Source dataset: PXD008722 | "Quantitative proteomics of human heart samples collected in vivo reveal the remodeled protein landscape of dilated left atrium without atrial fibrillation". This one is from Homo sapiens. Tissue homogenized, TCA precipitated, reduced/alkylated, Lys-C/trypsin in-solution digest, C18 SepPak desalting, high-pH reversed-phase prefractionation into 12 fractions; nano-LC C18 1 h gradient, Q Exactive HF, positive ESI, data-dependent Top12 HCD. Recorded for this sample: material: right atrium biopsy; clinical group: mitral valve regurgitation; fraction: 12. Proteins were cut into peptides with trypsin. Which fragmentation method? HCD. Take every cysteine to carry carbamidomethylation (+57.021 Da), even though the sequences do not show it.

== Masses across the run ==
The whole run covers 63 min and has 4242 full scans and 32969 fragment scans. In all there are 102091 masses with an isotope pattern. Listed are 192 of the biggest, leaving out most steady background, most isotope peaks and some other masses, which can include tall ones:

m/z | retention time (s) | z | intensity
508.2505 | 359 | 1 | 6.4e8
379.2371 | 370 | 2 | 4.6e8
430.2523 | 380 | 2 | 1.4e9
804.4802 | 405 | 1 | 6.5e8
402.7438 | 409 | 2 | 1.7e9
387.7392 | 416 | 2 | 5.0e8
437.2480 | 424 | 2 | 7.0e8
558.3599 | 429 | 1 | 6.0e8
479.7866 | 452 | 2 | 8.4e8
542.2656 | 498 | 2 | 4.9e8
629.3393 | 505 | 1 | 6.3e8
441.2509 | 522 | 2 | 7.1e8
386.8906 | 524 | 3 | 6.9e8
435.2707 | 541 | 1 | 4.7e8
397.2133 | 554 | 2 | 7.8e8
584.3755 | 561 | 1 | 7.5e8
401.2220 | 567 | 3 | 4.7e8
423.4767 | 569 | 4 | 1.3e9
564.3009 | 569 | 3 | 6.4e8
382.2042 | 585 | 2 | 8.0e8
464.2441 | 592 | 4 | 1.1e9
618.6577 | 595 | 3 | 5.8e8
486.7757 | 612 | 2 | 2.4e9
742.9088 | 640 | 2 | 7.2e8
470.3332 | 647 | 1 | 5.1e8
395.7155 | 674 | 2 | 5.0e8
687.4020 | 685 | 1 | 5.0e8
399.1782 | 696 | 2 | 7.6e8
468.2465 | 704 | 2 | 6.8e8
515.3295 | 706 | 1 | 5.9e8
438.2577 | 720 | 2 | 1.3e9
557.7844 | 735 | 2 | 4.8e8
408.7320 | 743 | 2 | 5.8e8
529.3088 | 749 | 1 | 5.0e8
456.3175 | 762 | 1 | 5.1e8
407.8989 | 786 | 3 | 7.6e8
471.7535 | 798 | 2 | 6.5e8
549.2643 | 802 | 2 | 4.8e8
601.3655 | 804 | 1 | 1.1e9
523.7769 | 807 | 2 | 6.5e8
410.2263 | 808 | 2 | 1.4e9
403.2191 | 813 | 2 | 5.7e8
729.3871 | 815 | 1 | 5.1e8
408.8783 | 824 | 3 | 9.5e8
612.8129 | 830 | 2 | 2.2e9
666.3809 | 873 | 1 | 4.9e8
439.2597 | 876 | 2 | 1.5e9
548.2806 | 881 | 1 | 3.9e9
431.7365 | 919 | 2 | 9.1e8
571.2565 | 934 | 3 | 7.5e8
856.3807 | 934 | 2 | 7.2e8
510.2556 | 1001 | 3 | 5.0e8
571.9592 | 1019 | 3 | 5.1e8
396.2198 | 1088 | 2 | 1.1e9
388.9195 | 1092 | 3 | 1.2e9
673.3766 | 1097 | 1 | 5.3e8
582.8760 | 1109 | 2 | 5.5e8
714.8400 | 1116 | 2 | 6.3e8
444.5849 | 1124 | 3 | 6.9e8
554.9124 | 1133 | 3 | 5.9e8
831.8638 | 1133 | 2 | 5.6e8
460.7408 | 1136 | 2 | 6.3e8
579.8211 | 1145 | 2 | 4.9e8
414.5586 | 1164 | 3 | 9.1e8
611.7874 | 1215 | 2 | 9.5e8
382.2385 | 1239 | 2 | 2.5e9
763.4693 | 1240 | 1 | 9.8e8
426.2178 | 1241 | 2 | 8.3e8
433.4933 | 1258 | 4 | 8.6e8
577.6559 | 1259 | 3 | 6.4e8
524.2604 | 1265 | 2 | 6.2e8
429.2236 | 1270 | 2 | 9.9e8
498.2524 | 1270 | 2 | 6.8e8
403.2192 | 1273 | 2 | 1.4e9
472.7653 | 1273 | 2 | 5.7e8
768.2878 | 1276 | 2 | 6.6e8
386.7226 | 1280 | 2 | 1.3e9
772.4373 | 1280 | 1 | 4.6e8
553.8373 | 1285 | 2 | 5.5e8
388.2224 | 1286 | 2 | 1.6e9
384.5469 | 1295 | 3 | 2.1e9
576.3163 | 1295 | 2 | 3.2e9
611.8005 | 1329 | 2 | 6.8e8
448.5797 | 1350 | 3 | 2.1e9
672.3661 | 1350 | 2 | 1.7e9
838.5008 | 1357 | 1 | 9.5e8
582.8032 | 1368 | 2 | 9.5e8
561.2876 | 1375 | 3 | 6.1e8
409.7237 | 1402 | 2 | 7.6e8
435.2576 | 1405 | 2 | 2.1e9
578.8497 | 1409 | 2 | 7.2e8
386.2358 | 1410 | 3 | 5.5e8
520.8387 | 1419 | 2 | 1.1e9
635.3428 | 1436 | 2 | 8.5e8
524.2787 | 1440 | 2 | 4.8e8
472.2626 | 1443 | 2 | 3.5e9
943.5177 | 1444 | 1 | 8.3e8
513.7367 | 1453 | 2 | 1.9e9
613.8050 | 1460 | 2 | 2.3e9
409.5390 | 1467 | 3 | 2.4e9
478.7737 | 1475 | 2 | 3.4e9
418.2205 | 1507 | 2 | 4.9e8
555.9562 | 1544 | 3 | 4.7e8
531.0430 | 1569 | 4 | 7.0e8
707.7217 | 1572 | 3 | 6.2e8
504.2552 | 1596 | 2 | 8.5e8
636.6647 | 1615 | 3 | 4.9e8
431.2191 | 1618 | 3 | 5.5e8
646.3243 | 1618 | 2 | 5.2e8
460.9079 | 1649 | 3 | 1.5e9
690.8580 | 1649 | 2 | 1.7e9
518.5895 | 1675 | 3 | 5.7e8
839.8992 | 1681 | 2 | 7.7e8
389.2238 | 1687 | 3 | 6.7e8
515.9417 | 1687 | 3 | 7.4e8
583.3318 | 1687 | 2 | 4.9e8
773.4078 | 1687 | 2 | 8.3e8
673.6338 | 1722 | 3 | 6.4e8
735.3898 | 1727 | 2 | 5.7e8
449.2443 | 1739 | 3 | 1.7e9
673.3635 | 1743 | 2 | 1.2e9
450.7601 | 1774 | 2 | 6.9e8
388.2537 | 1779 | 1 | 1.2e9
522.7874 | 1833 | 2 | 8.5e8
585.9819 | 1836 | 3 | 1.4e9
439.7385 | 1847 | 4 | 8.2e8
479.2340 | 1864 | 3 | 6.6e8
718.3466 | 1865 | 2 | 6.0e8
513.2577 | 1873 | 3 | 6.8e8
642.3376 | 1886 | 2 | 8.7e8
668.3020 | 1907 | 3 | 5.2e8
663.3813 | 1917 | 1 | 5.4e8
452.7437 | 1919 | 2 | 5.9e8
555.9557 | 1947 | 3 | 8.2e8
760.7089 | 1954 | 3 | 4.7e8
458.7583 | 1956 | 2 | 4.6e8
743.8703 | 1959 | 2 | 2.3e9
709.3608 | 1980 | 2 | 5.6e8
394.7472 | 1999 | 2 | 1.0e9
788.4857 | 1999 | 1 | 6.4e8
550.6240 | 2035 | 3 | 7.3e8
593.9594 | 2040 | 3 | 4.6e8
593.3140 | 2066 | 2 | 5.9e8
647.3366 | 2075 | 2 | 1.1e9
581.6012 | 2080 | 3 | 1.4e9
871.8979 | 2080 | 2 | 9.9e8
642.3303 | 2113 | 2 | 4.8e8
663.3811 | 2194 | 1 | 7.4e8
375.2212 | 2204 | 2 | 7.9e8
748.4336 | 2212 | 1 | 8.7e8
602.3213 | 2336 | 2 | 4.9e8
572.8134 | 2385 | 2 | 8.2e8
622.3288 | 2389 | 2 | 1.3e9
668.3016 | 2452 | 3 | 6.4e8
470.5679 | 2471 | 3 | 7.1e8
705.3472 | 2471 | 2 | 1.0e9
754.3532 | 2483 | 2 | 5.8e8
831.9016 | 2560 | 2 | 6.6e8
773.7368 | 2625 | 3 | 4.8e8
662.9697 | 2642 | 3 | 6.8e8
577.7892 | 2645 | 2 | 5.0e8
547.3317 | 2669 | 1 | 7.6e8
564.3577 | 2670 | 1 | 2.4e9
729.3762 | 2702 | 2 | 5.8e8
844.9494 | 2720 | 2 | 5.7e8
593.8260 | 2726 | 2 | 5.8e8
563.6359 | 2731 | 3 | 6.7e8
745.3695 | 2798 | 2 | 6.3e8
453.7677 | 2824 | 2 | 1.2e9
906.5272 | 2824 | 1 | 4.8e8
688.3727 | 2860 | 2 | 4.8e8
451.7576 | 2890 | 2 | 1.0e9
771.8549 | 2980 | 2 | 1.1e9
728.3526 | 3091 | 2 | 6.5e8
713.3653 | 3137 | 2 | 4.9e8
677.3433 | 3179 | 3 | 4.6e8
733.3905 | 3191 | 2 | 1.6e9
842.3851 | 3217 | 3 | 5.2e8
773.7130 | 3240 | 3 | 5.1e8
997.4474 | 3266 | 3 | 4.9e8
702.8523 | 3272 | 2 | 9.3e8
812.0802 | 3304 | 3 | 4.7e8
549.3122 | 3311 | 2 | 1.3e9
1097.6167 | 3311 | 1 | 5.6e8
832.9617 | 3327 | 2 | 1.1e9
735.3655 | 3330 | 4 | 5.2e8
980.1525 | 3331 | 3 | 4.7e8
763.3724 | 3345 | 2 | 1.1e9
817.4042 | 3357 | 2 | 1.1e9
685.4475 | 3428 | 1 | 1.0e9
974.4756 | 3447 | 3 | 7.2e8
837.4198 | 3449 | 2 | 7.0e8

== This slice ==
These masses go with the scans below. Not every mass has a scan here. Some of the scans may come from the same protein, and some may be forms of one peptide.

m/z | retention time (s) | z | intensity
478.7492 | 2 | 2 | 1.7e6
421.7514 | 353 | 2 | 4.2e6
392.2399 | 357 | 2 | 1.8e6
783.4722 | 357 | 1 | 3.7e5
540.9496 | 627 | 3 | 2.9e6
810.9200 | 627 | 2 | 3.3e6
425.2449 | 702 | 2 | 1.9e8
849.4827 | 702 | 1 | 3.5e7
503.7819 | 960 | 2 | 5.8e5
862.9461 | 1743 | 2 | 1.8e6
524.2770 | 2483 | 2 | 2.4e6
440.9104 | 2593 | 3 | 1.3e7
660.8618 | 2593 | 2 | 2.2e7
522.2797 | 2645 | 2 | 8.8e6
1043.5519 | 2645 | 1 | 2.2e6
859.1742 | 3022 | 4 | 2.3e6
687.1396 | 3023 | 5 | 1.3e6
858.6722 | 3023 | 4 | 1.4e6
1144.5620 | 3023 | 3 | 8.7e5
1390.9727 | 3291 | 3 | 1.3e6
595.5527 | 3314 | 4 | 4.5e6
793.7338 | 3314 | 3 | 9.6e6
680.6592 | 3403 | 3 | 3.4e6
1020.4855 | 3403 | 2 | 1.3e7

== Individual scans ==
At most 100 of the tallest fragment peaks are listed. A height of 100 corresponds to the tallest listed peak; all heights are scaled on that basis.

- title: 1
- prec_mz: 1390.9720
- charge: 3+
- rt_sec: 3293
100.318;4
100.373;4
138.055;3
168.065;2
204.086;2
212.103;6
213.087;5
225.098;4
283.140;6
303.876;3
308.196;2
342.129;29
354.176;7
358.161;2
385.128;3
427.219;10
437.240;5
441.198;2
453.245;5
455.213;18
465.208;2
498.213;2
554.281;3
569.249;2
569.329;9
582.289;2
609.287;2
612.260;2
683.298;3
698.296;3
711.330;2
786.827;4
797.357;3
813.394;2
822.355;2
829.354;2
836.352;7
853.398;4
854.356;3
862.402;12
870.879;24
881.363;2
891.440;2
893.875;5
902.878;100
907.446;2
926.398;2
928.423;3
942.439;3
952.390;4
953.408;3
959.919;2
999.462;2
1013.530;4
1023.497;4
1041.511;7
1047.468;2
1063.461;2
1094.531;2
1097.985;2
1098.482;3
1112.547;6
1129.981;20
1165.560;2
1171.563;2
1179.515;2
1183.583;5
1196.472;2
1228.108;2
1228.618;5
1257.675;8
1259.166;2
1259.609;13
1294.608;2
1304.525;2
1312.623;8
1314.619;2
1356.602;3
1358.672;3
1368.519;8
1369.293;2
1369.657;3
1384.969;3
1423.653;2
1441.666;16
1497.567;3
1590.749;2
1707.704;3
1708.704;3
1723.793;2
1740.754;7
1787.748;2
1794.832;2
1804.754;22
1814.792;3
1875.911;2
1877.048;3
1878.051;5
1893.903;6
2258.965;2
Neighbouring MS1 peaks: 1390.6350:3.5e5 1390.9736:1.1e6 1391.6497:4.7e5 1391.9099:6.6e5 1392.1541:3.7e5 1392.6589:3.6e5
Peptide candidates: no confident match

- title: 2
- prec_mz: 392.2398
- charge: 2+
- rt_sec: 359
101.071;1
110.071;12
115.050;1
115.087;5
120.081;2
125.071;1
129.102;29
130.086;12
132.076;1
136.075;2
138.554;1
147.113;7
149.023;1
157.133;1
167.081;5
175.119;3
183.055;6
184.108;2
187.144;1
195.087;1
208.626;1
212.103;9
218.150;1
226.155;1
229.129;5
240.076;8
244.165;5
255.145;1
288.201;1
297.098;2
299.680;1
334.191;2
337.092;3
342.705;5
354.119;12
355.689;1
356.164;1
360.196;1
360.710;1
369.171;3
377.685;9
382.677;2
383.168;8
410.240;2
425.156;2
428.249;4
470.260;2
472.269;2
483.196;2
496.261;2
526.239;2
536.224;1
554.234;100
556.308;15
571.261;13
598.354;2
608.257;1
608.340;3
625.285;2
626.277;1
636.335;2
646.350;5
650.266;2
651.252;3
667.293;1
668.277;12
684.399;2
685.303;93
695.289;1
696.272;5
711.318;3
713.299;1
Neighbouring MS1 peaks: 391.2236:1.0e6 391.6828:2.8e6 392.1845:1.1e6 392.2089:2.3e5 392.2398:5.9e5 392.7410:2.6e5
Peptide candidates: {"VKGAPSPK": 0.90}
Peaks accounted for:
ion	m/z
y1-H2O	129.102
y1-NH3	130.086
y1	147.113
y2-H2O	226.155
y2	244.165
y7-NH3(2+)	334.191
y7(2+)	342.705
y4-H2O	410.240
y4	428.249
y6	556.308
y7	684.399

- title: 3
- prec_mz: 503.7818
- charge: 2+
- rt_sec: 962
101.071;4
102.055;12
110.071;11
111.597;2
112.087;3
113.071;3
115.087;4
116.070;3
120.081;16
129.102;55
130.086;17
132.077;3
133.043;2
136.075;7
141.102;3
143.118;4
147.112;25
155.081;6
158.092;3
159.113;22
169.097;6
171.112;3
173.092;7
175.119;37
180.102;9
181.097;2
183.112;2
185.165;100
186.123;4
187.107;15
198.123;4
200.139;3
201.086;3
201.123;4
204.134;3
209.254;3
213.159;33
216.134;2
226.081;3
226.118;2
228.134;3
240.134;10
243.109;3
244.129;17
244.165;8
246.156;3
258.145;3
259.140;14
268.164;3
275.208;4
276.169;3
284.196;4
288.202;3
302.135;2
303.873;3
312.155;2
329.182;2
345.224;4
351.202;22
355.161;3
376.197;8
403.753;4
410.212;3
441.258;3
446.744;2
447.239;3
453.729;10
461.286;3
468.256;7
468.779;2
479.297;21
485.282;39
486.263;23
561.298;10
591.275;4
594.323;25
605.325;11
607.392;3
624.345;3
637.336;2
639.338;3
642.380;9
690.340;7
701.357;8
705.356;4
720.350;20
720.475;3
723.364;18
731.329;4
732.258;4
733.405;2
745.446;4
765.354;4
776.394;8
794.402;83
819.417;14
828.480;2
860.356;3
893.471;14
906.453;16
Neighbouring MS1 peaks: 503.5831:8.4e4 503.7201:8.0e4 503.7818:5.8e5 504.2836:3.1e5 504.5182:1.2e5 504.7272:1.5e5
Peptide candidates: {"LVAEN[Deamidated]KFGK": 0.99}
Peaks accounted for:
ion	m/z
immonium E	102.055
immonium F	120.081
y1-H2O	129.102
y1-NH3	130.086
int. VA-CO	143.118
y1	147.112
int. VA	171.112
int. AE-CO	173.092
a2	185.165
y2-H2O	186.123
y2-NH3	187.107
int. AE	201.086
y2	204.134
b2	213.159
int. N[Deamidated]K-CO	216.134
int. N[Deamidated]K	244.129
int. KF	276.169
b3	284.196
y3	351.202
y8(2+)	447.239
y4-H2O	461.286
y4	479.297
y5	594.323
b6-NH3	639.338
y6-H2O	705.356
y6	723.364
y7-H2O	776.394
y7	794.402
y8	893.471

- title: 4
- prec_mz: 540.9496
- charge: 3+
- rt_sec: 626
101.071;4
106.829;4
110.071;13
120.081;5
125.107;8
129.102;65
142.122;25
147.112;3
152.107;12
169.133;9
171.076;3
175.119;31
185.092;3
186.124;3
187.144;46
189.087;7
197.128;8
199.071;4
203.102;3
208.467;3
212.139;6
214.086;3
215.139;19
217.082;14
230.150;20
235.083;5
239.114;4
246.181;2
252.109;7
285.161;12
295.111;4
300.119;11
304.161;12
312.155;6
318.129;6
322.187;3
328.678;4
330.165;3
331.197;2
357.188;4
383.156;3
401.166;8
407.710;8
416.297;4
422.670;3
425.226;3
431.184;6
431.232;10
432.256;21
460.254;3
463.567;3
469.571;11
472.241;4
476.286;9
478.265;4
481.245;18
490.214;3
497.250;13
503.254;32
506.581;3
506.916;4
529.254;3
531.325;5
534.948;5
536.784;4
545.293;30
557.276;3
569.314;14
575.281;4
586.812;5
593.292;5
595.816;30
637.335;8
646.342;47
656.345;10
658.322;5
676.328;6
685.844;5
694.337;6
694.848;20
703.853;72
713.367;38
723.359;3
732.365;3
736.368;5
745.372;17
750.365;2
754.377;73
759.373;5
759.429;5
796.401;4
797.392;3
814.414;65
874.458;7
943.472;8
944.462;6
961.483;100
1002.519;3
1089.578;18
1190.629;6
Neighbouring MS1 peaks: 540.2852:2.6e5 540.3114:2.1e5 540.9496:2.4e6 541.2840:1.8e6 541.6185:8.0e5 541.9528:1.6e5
Peptide candidates: {"LTDTTKFTGSHKER": 0.99}
Peaks accounted for:
ion	m/z
immonium H	110.071
immonium F	120.081
y1	175.119
int. TT-H2O	185.092
a2	187.144
int. TD-CO	189.087
b2-H2O	197.128
int. TD-H2O	199.071
int. TT	203.102
int. TK-H2O	212.139
b2	215.139
int. TD	217.082
int. TK	230.150
y4(2+)	285.161
int. TDT-H2O	300.119
y2	304.161
b3-H2O	312.155
int. TDT	318.129
y5(2+)	328.678
b3	330.165
int. TTK	331.197
y6(2+)	357.188
y7(2+)	407.710
y11(3+)	431.232
y3	432.256
y12(3+)	469.571
y8-H2O(2+)	472.241
int. TTKF	478.265
y8(2+)	481.245
y13(3+)	503.254
precursor-H2O(3+)	534.948
y9-NH3(2+)	536.784
y9(2+)	545.293
y4	569.314
y10-H2O(2+)	586.812
y10(2+)	595.816
y11-H2O(2+)	637.335
y11(2+)	646.342
y5	656.345
y12-H2O(2+)	694.848
y12(2+)	703.853
y6	713.367
y13-H2O(2+)	745.372
y13(2+)	754.377
y7-H2O	796.401
y7-NH3	797.392
y7	814.414
y8-H2O	943.472
y8-NH3	944.462
y8	961.483
y9	1089.578
y10	1190.629

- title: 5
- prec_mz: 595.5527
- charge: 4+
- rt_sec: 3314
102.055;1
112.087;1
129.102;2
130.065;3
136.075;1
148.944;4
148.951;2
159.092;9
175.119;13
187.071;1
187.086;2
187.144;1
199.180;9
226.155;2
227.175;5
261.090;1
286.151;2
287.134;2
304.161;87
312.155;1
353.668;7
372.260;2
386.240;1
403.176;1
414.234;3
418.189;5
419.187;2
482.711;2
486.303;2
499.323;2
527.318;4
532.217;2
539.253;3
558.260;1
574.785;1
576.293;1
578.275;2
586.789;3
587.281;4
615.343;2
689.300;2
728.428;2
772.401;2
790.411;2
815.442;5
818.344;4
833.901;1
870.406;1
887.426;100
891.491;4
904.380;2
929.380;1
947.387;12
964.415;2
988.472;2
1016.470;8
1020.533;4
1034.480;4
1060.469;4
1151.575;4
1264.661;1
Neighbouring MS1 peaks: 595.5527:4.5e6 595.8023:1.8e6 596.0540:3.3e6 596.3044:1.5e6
Peptide candidates: {"N[Deamidated]KGIIWGEDTLMEYLENPKK": 0.85}
Peaks accounted for:
ion	m/z
immonium E	102.055
y1-H2O	129.102
immonium Y	136.075
immonium W	159.092
y3	372.260
a4	386.240
b4	414.234
y4	486.303
a5	499.323
b5	527.318
y9(2+)	576.293
y5	615.343
y6	728.428
y14(2+)	833.901
y7	891.491
y8	1020.533
y9	1151.575
y10	1264.661

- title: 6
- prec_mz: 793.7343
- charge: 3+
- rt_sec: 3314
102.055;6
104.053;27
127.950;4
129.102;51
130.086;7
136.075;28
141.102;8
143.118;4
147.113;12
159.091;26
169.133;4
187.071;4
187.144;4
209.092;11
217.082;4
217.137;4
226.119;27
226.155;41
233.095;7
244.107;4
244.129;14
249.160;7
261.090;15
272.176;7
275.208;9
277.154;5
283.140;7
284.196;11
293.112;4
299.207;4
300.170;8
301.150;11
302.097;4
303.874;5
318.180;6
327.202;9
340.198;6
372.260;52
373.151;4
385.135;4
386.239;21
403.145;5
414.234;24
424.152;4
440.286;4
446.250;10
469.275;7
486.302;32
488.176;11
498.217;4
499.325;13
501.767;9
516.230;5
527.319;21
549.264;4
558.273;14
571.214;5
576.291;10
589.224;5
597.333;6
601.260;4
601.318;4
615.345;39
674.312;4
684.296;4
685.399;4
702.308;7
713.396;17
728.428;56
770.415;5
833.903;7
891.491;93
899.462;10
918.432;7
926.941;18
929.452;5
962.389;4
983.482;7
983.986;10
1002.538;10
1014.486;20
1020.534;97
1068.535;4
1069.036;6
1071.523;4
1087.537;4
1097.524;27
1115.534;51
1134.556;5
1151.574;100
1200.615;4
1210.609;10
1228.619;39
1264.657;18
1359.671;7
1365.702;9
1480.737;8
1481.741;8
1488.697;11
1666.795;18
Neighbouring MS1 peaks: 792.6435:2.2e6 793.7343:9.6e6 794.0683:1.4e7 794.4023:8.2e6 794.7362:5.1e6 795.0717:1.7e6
Same neutral mass as scan 5, in a different charge state and at about the same time. The peaks in common include scan 5's y5, y6, y7, y8, y9, y9(2+), y10 and y14(2+).
Peptide candidates: {"N[Deamidated]KGIIWGEDTLMEYLENPKK": 0.99}
Peaks accounted for:
ion	m/z
immonium E	102.055
immonium M	104.053
y1-H2O	129.102
y1-NH3	130.086
immonium Y	136.075
y1	147.113
immonium W	159.091
int. GE	187.071
int. DT	217.082
b2-H2O	226.119
int. PK	226.155
int. ME-CO	233.095
int. WG	244.107
b2	244.129
int. YL-CO	249.160
int. ME	261.090
int. IW-CO	272.176
y2	275.208
int. YL	277.154
b3-H2O	283.140
int. GII	284.196
int. EY	293.112
int. KGI	299.207
int. IW	300.170
b3	301.150
int. GED	302.097
int. NPK	340.198
y3	372.260
int. WGE	373.151
a4	386.239
int. GEDT	403.145
b4	414.234
int. MEY	424.152
y7(2+)	446.250
y4-NH3	469.275
y4	486.302
int. WGED	488.176
a5	499.325
y8-H2O(2+)	501.767
b5	527.319
b10-H2O(2+)	549.264
b10(2+)	558.273
y9(2+)	576.291
y5-H2O	597.333
y5	615.345
a6	685.399
b6	713.396
y6	728.428
b7	770.415
y14(2+)	833.903
y7	891.491
b8	899.462
y15-NH3(2+)	918.432
y15(2+)	926.941
y16(2+)	983.482
y16(2+)+i	983.986
b9	1014.486
y8	1020.534
y18(2+)	1068.535
y18(2+)+i	1069.036
a10	1087.537
b10-H2O	1097.524
b10	1115.534
y9-NH3	1134.556
y9	1151.574
b11-H2O	1210.609
b11	1228.619
y10	1264.657
b12	1359.671
y11	1365.702
y12	1480.737
y12+i	1481.741
b13	1488.697
y14	1666.795

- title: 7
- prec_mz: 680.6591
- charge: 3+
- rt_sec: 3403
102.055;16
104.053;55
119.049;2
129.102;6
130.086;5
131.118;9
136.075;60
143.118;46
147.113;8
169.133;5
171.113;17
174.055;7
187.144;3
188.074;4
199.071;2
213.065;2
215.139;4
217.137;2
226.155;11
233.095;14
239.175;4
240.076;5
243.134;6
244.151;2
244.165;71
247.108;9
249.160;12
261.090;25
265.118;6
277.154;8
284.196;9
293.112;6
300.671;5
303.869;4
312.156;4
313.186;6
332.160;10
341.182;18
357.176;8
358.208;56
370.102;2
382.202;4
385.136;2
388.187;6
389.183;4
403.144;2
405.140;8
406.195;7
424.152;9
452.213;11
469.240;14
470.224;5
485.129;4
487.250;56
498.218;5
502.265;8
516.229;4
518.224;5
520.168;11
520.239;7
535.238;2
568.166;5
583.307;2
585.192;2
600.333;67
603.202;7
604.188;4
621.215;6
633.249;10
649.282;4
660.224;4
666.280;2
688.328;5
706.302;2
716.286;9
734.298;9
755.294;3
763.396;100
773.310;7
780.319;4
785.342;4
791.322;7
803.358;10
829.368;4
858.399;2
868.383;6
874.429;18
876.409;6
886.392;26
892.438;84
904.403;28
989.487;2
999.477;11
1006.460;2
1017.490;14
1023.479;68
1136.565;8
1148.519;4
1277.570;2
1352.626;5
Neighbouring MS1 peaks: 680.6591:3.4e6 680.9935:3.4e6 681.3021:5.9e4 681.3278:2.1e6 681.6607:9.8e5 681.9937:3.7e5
Peptide candidates: {"GIIW[Dioxidation]GEDTLMEYLENPK": 0.90}
Peaks accounted for:
ion	m/z
immonium E	102.055
immonium M	104.053
y1-H2O	129.102
y1-NH3	130.086
immonium Y	136.075
a2	143.118
y1	147.113
b2	171.113
int. TL-CO	187.144
int. TL	215.139
y2-H2O	226.155
int. ME-CO	233.095
int. LE	243.134
y2	244.165
int. YL-CO	249.160
int. ME	261.090
int. EY-CO	265.118
int. YL	277.154
b3	284.196
int. EY	293.112
y5(2+)	300.671
int. IW[Dioxidation]	332.160
y3-NH3	341.182
int. LEN	357.176
y3	358.208
y6(2+)	382.202
int. EYL-H2O	388.187
int. IW[Dioxidation]G	389.183
int. GEDT	403.144
int. W[Dioxidation]GE	405.140
int. EYL	406.195
int. MEY	424.152
y4-H2O	469.240
y4-NH3	470.224
y4	487.250
b4	502.265
int. IW[Dioxidation]GE	518.224
int. W[Dioxidation]GED	520.168
int. YLEN	520.239
int. EYLE	535.238
y5-NH3	583.307
y5	600.333
b6	688.328
y6	763.396
b7-H2O	785.342
b7	803.358
y7-H2O	874.429
a8	876.409
b8-H2O	886.392
y7	892.438
b8	904.403
a9	989.487
b9-H2O	999.477
y8-NH3	1006.460
b9	1017.490
y8	1023.479
y9	1136.565
b10	1148.519
b11	1277.570
y11	1352.626

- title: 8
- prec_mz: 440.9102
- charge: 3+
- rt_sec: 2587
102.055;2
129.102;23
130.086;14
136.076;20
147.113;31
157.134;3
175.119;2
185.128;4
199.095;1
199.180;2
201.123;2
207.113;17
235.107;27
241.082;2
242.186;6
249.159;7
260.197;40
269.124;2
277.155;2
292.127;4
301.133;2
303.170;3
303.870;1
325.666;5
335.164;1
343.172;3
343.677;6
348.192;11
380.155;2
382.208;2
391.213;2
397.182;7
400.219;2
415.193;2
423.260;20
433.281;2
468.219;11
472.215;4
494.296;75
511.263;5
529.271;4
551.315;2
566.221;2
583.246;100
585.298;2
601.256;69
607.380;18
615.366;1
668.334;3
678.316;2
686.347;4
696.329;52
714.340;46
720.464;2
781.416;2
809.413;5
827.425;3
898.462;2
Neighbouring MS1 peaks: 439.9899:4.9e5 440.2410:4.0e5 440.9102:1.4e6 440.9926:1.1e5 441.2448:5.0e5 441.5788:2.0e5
Peptide candidates: {"EERADLIAYLK": 0.99}
Peaks accounted for:
ion	m/z
a1	102.055
y1-H2O	129.102
y1-NH3	130.086
immonium Y	136.076
y1	147.113
int. IA-CO	157.134
int. IA	185.128
b3-H2O(2+)	199.095
b4-NH3(2+)	235.107
b2-H2O	241.082
y2-H2O	242.186
int. YL-CO	249.159
y2	260.197
int. YL	277.155
b5-H2O(2+)	292.127
b5(2+)	301.133
int. RAD	343.172
int. IAY	348.192
b3-H2O	397.182
b3	415.193
y3	423.260
b4-H2O	468.219
int. ERAD	472.215
y4	494.296
b5-H2O	583.246
b5	601.256
y5	607.380
a6	686.347
b6-H2O	696.329
b6	714.340
y6	720.464
b7-H2O	809.413
b7	827.425
b8	898.462

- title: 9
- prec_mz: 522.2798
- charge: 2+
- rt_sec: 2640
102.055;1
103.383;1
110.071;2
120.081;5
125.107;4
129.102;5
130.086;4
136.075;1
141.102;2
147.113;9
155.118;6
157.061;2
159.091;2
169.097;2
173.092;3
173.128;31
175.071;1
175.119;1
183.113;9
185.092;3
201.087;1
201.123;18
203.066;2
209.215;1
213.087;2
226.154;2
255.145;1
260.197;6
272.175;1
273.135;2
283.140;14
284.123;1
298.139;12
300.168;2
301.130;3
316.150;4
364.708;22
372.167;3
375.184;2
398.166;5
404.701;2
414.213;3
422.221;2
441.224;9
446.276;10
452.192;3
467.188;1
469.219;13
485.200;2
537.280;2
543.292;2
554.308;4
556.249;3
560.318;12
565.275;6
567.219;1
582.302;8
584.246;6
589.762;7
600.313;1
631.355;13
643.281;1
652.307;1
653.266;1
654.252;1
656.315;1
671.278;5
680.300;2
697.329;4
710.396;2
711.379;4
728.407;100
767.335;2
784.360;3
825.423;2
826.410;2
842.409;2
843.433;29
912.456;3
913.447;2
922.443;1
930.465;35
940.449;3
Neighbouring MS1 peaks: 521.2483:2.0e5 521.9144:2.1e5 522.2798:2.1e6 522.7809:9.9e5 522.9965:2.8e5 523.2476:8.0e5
Peptide candidates: {"LSDPANWLK": 0.99}
Peaks accounted for:
ion	m/z
y1-H2O	129.102
y1-NH3	130.086
int. PA-CO	141.102
y1	147.113
immonium W	159.091
int. PA	169.097
a2	173.128
int. SD-CO	175.071
b2-H2O	183.113
int. DP-CO	185.092
b2	201.123
int. SD	203.066
int. DP	213.087
y2	260.197
int. WL-CO	272.175
int. NW-CO	273.135
int. PAN	283.140
int. DPA	284.123
b3-H2O	298.139
int. WL	300.168
int. NW	301.130
b3	316.150
y6(2+)	364.708
int. ANW	372.167
int. DPAN	398.166
int. NWL	414.213
y7(2+)	422.221
y3	446.276
int. PANW	469.219
y4-NH3	543.292
y4	560.318
int. PANWL	582.302
y5	631.355
y6-NH3	711.379
y6	728.407
b7-NH3	767.335
b7	784.360
y7-H2O	825.423
y7-NH3	826.410
y7	843.433
y8-H2O	912.456
y8-NH3	913.447
y8	930.465

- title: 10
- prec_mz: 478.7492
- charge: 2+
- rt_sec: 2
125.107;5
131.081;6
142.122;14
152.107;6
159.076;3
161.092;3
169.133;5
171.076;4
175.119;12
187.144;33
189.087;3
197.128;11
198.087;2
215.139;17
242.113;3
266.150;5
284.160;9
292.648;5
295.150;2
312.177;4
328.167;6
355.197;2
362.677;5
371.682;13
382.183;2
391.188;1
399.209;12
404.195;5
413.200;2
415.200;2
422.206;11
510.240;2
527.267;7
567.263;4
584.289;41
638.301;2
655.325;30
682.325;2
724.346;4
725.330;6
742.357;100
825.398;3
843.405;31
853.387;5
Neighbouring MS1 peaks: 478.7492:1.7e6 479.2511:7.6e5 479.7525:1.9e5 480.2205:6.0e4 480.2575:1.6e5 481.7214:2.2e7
Peptide candidates: {"LTSAGQSHR": 0.99}
Peaks accounted for:
ion	m/z
int. SA-CO	131.081
int. SA	159.076
int. TS-CO	161.092
int. TS-H2O	171.076
y1	175.119
a2	187.144
int. TS	189.087
b2-H2O	197.128
b2	215.139
b3-H2O	284.160
y5(2+)	292.648
y2-NH3	295.150
y2	312.177
y6(2+)	328.167
b4-H2O	355.197
y7-H2O(2+)	362.677
y7(2+)	371.682
y3-NH3	382.183
y3	399.209
y8-H2O(2+)	413.200
y8(2+)	422.206
y4-NH3	510.240
y4	527.267
y5-NH3	567.263
y5	584.289
y6-NH3	638.301
y6	655.325
y7-H2O	724.346
y7-NH3	725.330
y7	742.357
y8-H2O	825.398
y8	843.405

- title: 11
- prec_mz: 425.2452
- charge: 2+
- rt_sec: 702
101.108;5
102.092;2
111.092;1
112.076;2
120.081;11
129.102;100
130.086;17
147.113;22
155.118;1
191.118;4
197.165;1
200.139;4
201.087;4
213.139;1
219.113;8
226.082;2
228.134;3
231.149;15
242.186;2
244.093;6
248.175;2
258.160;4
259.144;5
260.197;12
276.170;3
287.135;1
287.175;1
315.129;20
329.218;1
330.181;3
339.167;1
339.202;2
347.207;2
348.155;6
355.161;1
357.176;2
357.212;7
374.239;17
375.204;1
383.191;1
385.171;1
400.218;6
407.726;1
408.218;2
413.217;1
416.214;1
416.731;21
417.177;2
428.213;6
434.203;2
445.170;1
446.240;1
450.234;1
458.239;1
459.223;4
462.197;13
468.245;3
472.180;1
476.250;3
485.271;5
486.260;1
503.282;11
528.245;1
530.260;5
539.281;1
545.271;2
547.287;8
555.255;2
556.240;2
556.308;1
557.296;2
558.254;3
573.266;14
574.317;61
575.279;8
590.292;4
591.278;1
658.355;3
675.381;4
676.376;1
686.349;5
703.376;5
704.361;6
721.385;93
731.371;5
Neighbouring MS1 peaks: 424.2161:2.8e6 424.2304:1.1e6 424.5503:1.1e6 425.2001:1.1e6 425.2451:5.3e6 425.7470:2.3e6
Peptide candidates: {"KFAENLK": 0.99}
Peaks accounted for:
ion	m/z
a1	101.108
immonium F	120.081
y1-H2O	129.102
y1-NH3	130.086
y1	147.113
int. FA-CO	191.118
int. NL-CO	200.139
int. AE	201.087
int. FA	219.113
int. EN-H2O	226.082
int. NL	228.134
y2-H2O	242.186
int. EN	244.093
a2	248.175
b2-H2O	258.160
b2-NH3	259.144
y2	260.197
b2	276.170
b5-NH3(2+)	287.135
int. AEN	315.129
b3-NH3	330.181
int. ENL-H2O	339.167
b3	347.207
int. FAE	348.155
int. ENL	357.176
y3-NH3	357.212
y3	374.239
precursor-NH3(2+)	416.731
int. AENL	428.213
b4-H2O	458.239
b4-NH3	459.223
int. FAEN	462.197
b4	476.250
y4-H2O	485.271
y4-NH3	486.260
y4	503.282
y5-H2O	556.308
y5-NH3	557.296
b5-NH3	573.266
y5	574.317
b5	590.292
a6	675.381
b6-NH3	686.349
b6	703.376
y6-NH3	704.361
y6	721.385

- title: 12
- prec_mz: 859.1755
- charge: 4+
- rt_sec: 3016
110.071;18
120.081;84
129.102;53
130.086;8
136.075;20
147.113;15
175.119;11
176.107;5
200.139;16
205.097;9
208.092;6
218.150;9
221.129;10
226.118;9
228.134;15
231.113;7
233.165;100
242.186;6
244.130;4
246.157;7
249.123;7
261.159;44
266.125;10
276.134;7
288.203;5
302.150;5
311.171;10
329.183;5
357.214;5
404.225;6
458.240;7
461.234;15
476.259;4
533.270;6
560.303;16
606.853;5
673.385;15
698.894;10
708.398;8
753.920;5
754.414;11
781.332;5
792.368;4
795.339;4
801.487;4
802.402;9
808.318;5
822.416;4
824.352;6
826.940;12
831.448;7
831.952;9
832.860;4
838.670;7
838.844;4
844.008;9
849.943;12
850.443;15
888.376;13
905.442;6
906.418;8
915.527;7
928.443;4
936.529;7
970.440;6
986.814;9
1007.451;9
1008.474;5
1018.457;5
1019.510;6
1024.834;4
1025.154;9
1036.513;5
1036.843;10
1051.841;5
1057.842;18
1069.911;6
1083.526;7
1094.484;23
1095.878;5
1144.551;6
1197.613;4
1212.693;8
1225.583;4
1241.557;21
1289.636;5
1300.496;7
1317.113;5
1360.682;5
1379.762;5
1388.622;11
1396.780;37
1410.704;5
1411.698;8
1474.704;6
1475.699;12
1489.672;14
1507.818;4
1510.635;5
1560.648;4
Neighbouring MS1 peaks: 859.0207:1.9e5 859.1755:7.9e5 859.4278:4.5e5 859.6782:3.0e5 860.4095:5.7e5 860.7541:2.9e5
Peptide candidates: {"FIVDGWHEM[Oxidation]DAENPLHQPSPSLNKLVAENK picked at isotope +2": 0.60, "FIVDGW[Oxidation]HEMDAENPLHQPSPSLNKLVAENK picked at isotope +2": 0.30}
Fragments explained for the first candidate:
ion	m/z
immonium H	110.071
immonium F	120.081
y1-H2O	129.102
y1-NH3	130.086
y1	147.113
int. LN-CO	200.139
int. QP	226.118
int. LN	228.134
a2	233.165
int. KL	242.186
y2-NH3	244.130
b2	261.159
int. HQ	266.125
y4	461.234
int. PLHQ	476.259
y5	560.303
y11(2+)	606.853
y6	673.385
y13(2+)	698.894
y14-H2O(2+)	753.920
y14-NH3(2+)	754.414
y7	801.487
y15(2+)	831.448
y15(2+)+i	831.952
y24(3+)	905.442
y8	915.527
y17(2+)	936.529
b17(2+)	1018.457
y27(3+)	1024.834
b28(3+)	1057.842
b29(3+)	1095.878
y11	1212.693
y13-NH3	1379.762
y13	1396.780
y14-NH3	1507.818
b13	1560.648

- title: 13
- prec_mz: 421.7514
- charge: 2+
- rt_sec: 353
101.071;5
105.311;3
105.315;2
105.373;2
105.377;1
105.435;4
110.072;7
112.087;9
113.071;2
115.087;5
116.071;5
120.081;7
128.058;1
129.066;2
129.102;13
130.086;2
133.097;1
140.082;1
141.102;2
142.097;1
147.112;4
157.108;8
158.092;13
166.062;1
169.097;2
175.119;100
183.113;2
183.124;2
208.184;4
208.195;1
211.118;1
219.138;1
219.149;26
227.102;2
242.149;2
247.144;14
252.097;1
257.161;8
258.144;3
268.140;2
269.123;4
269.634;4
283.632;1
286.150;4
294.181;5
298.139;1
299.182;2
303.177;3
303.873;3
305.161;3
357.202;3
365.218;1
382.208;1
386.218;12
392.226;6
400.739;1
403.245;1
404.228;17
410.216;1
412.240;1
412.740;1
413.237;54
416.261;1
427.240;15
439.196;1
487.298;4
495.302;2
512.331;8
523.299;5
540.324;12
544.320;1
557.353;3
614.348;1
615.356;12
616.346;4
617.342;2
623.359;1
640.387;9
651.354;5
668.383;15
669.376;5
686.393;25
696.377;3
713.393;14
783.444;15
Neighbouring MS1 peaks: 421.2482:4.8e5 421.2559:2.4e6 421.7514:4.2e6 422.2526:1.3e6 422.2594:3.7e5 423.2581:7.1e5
Peptide candidates: {"RAAQLQR": 0.99}
Peaks accounted for:
ion	m/z
immonium Q	101.071
immonium R-NH3	112.087
y1-H2O	157.108
y1-NH3	158.092
y1	175.119
b2-NH3	211.118
int. QL	242.149
y2-NH3	286.150
b3	299.182
y2	303.177
b4-NH3	410.216
precursor-NH3(2+)	413.237
y3	416.261
b4	427.240
a5	512.331
b5-NH3	523.299
b5	540.324
y4	544.320
y5	615.356
a6	640.387
b6-NH3	651.354
b6	668.383
y6	686.393

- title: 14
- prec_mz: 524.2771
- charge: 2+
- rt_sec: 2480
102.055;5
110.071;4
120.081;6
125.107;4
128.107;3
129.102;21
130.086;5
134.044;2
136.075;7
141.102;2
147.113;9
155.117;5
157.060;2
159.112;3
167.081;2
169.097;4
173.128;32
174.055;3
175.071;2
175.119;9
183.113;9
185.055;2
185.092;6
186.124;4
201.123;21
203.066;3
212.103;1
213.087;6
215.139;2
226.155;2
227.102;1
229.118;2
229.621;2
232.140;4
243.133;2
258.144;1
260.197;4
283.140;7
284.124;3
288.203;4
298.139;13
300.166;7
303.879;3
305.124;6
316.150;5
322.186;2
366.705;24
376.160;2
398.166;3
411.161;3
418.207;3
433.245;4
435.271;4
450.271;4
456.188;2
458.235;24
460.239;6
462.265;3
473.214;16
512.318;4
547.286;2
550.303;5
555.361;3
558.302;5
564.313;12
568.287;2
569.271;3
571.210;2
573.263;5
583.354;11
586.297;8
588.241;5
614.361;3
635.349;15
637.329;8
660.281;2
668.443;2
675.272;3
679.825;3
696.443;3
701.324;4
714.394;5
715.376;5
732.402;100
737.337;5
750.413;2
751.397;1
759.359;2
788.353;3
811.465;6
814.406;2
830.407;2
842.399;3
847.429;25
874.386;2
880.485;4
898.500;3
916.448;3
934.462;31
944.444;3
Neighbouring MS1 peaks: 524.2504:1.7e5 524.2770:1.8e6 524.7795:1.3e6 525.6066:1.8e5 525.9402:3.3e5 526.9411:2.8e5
Relative to scan 9, the neutral mass is about 3.99 Da heavier. Shared peaks include scan 9's b2, b3, y1 and y2. Moved by the same mass: that scan's b7 to 788.353, y3 to 450.271, y4 to 564.313, y5 to 635.349, y6 to 732.402.
Peptide candidates: {"LSDPANW[Trp->Kynurenin]LK": 0.90}
Peaks accounted for:
ion	m/z
y1-H2O	129.102
y1-NH3	130.086
int. PA-CO	141.102
y1	147.113
int. PA	169.097
a2	173.128
int. SD-CO	175.071
b2-H2O	183.113
int. SD-H2O	185.055
int. DP-CO	185.092
b2	201.123
int. SD	203.066
int. DP	213.087
y2	260.197
int. PAN	283.140
int. DPA	284.124
b3-H2O	298.139
int. NW[Trp->Kynurenin]	305.124
b3	316.150
y6(2+)	366.705
int. ANW[Trp->Kynurenin]	376.160
int. DPAN	398.166
int. NW[Trp->Kynurenin]L	418.207
y3-NH3	433.245
y3	450.271
int. PANW[Trp->Kynurenin]	473.214
y4-NH3	547.286
y4	564.313
int. PANW[Trp->Kynurenin]L	586.297
y5	635.349
y6-NH3	715.376
y6	732.402
b7	788.353
y7-NH3	830.407
y7	847.429
y8-H2O	916.448
y8	934.462

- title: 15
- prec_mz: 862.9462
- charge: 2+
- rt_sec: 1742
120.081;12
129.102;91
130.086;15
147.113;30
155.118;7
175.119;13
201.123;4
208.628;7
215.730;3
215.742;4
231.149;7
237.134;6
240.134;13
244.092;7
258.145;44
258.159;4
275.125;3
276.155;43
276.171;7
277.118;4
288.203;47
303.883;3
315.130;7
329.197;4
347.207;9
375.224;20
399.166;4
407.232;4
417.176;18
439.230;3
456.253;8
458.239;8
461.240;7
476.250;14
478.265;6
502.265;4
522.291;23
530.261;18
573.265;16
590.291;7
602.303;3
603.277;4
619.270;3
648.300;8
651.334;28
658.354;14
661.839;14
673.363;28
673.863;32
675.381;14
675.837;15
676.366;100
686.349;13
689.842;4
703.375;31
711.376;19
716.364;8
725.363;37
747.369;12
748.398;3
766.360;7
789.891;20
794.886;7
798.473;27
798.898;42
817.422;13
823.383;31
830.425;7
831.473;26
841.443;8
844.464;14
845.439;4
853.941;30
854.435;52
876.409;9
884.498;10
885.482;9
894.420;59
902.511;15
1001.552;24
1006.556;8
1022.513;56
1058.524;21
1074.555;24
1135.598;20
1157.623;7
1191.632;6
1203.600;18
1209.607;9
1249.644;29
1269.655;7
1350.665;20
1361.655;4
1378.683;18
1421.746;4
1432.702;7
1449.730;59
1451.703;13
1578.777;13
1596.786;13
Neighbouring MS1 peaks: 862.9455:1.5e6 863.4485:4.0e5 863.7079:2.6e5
Relative to scan 11, the neutral mass is about 875.40 Da heavier. Shared peaks include that scan's b2, b3, b4, b5, b6 and y1. Moved by the same mass: that scan's y2 to 1135.598 (y10 here), y3 to 1249.644 (y11 here), y4 to 1378.683 (y12 here), y6 to 1596.786 (y14 here).
Peptide candidates: {"KFAENLKAGDEFVEK": 0.99}
Peaks accounted for:
ion	m/z
immonium F	120.081
y1-H2O	129.102
y1-NH3	130.086
y1	147.113
int. EN	244.092
y2-H2O	258.145
b2-H2O	258.159
y2	276.155
b2	276.171
int. EF	277.118
int. AEN	315.130
b3-H2O	329.197
b3	347.207
y3	375.224
b7-H2O(2+)	407.232
b4-H2O	458.239
b4	476.250
y4	522.291
b5-NH3	573.265
b5	590.291
b11(2+)	602.303
y5	651.334
a6	675.381
b12(2+)	675.837
b6-NH3	686.349
y12(2+)	689.842
b6	703.375
b13-H2O(2+)	716.364
y6	766.360
b14(2+)	789.891
y14(2+)	798.898
y7	823.383
b7	831.473
precursor-H2O(2+)	853.941
precursor-NH3(2+)	854.435
y8-H2O	876.409
b8-H2O	884.498
b8-NH3	885.482
y8	894.420
b8	902.511
y9	1022.513
b10	1074.555
y10	1135.598
b11	1203.600
y11	1249.644
b12	1350.665
y12-NH3	1361.655
y12	1378.683
a13	1421.746
b13-NH3	1432.702
b13	1449.730
b14	1578.777
y14	1596.786

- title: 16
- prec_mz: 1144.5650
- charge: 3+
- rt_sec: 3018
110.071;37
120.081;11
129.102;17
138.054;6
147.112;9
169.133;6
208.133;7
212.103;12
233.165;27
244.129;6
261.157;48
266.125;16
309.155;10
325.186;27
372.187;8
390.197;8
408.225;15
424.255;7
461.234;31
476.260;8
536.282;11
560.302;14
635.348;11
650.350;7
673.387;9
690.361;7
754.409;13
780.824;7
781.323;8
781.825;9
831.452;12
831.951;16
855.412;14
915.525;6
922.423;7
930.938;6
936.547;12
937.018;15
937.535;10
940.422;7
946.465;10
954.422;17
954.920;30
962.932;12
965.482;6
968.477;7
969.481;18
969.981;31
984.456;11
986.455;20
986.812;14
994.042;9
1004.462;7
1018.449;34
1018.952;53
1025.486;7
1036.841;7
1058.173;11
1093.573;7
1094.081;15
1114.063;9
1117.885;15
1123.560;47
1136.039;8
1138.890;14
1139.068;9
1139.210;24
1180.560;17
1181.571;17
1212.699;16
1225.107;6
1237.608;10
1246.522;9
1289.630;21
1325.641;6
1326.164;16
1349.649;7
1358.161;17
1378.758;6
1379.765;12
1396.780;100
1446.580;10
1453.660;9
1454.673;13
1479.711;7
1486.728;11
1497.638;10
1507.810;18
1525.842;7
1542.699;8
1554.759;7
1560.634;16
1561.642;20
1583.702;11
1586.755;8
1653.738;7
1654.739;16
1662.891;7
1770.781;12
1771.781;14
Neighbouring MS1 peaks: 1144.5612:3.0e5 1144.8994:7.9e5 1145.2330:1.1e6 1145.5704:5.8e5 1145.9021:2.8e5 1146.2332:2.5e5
Peptide candidates: {"FIVDGWHEM[Oxidation]DAENPLHQPSPSLNKLVAENK": 0.99}
Peaks accounted for:
ion	m/z
immonium H	110.071
immonium F	120.081
y1-H2O	129.102
y1	147.112
a2	233.165
y2-NH3	244.129
b2	261.157
int. NPL	325.186
y3-H2O	372.187
y3	390.197
y4	461.234
int. PLHQ	476.260
y5	560.302
y6	673.387
y14-NH3(2+)	754.409
b13(2+)	780.824
b13(2+)+i	781.323
b13(2+)+2i	781.825
y15(2+)	831.452
y15(2+)+i	831.951
b7	855.412
y8	915.525
b16(2+)	954.422
b16(2+)+i	954.920
b8	984.456
b17(2+)	1018.449
b17(2+)+i	1018.952
y20(2+)	1093.573
y20(2+)+i	1094.081
precursor-NH3(3+)	1138.890
y11	1212.699
b10	1246.522
y13-H2O	1378.758
y13	1396.780
y14-NH3	1507.810
b13	1560.634
b13+i	1561.642
b15	1770.781
b15+i	1771.781

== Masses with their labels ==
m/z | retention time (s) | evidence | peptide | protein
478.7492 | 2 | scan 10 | LTSAGQSHR | MYPN
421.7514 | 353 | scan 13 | RAAQLQR | HMBS
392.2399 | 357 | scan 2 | VKGAPSPK | MYPN
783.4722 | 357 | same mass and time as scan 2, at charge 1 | VKGAPSPK | MYPN
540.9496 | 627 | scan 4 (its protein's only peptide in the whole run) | LTDTTKFTGSHKER | TPPP (rests on one peptide)
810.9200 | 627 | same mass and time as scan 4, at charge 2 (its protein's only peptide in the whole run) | LTDTTKFTGSHKER | TPPP (rests on one peptide)
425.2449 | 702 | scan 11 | KFAENLK | HADH
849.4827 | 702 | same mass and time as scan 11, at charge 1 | KFAENLK | HADH
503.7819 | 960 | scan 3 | LVAEN[Deamidated]KFGK | HADH
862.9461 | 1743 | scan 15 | KFAENLKAGDEFVEK | HADH
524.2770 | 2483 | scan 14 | LSDPANW[Trp->Kynurenin]LK | CDH2
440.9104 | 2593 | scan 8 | EERADLIAYLK | CYCS
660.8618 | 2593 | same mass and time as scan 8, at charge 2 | EERADLIAYLK | CYCS
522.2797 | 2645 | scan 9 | LSDPANWLK | CDH2
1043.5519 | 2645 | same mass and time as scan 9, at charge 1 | LSDPANWLK | CDH2
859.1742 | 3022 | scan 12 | FIVDGWHEM[Oxidation]DAENPLHQPSPSLNKLVAENK picked at isotope +2 (site uncertain) | HADH
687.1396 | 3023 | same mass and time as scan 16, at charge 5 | FIVDGWHEM[Oxidation]DAENPLHQPSPSLNKLVAENK | HADH
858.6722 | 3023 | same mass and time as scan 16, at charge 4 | FIVDGWHEM[Oxidation]DAENPLHQPSPSLNKLVAENK | HADH
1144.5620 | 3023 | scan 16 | FIVDGWHEM[Oxidation]DAENPLHQPSPSLNKLVAENK | HADH
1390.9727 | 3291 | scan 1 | unlabelled | -
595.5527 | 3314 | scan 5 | N[Deamidated]KGIIWGEDTLMEYLENPKK | CYCS
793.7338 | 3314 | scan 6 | N[Deamidated]KGIIWGEDTLMEYLENPKK | CYCS
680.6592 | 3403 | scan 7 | GIIW[Dioxidation]GEDTLMEYLENPK | CYCS
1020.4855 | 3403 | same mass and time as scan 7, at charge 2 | GIIW[Dioxidation]GEDTLMEYLENPK | CYCS

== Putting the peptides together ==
- Scans 2 and 10: 2 peptides of Myopalladin (MYPN, Q86TC9). These scans cover residues 458-465 and 1045-1053 of its 1320 residues.
- Scans 3, 11, 12, 15 and 16: 4 peptides of Hydroxyacyl-coenzyme A dehydrogenase, mitochondrial (HADH, Q16836). These scans cover residues 81-95 and 272-304 of its 314 residues.
- Scans 5, 6, 7 and 8: 3 peptides of Cytochrome c (CYCS, P99999). These scans cover residues 55-74 and 90-100 of its 105 residues.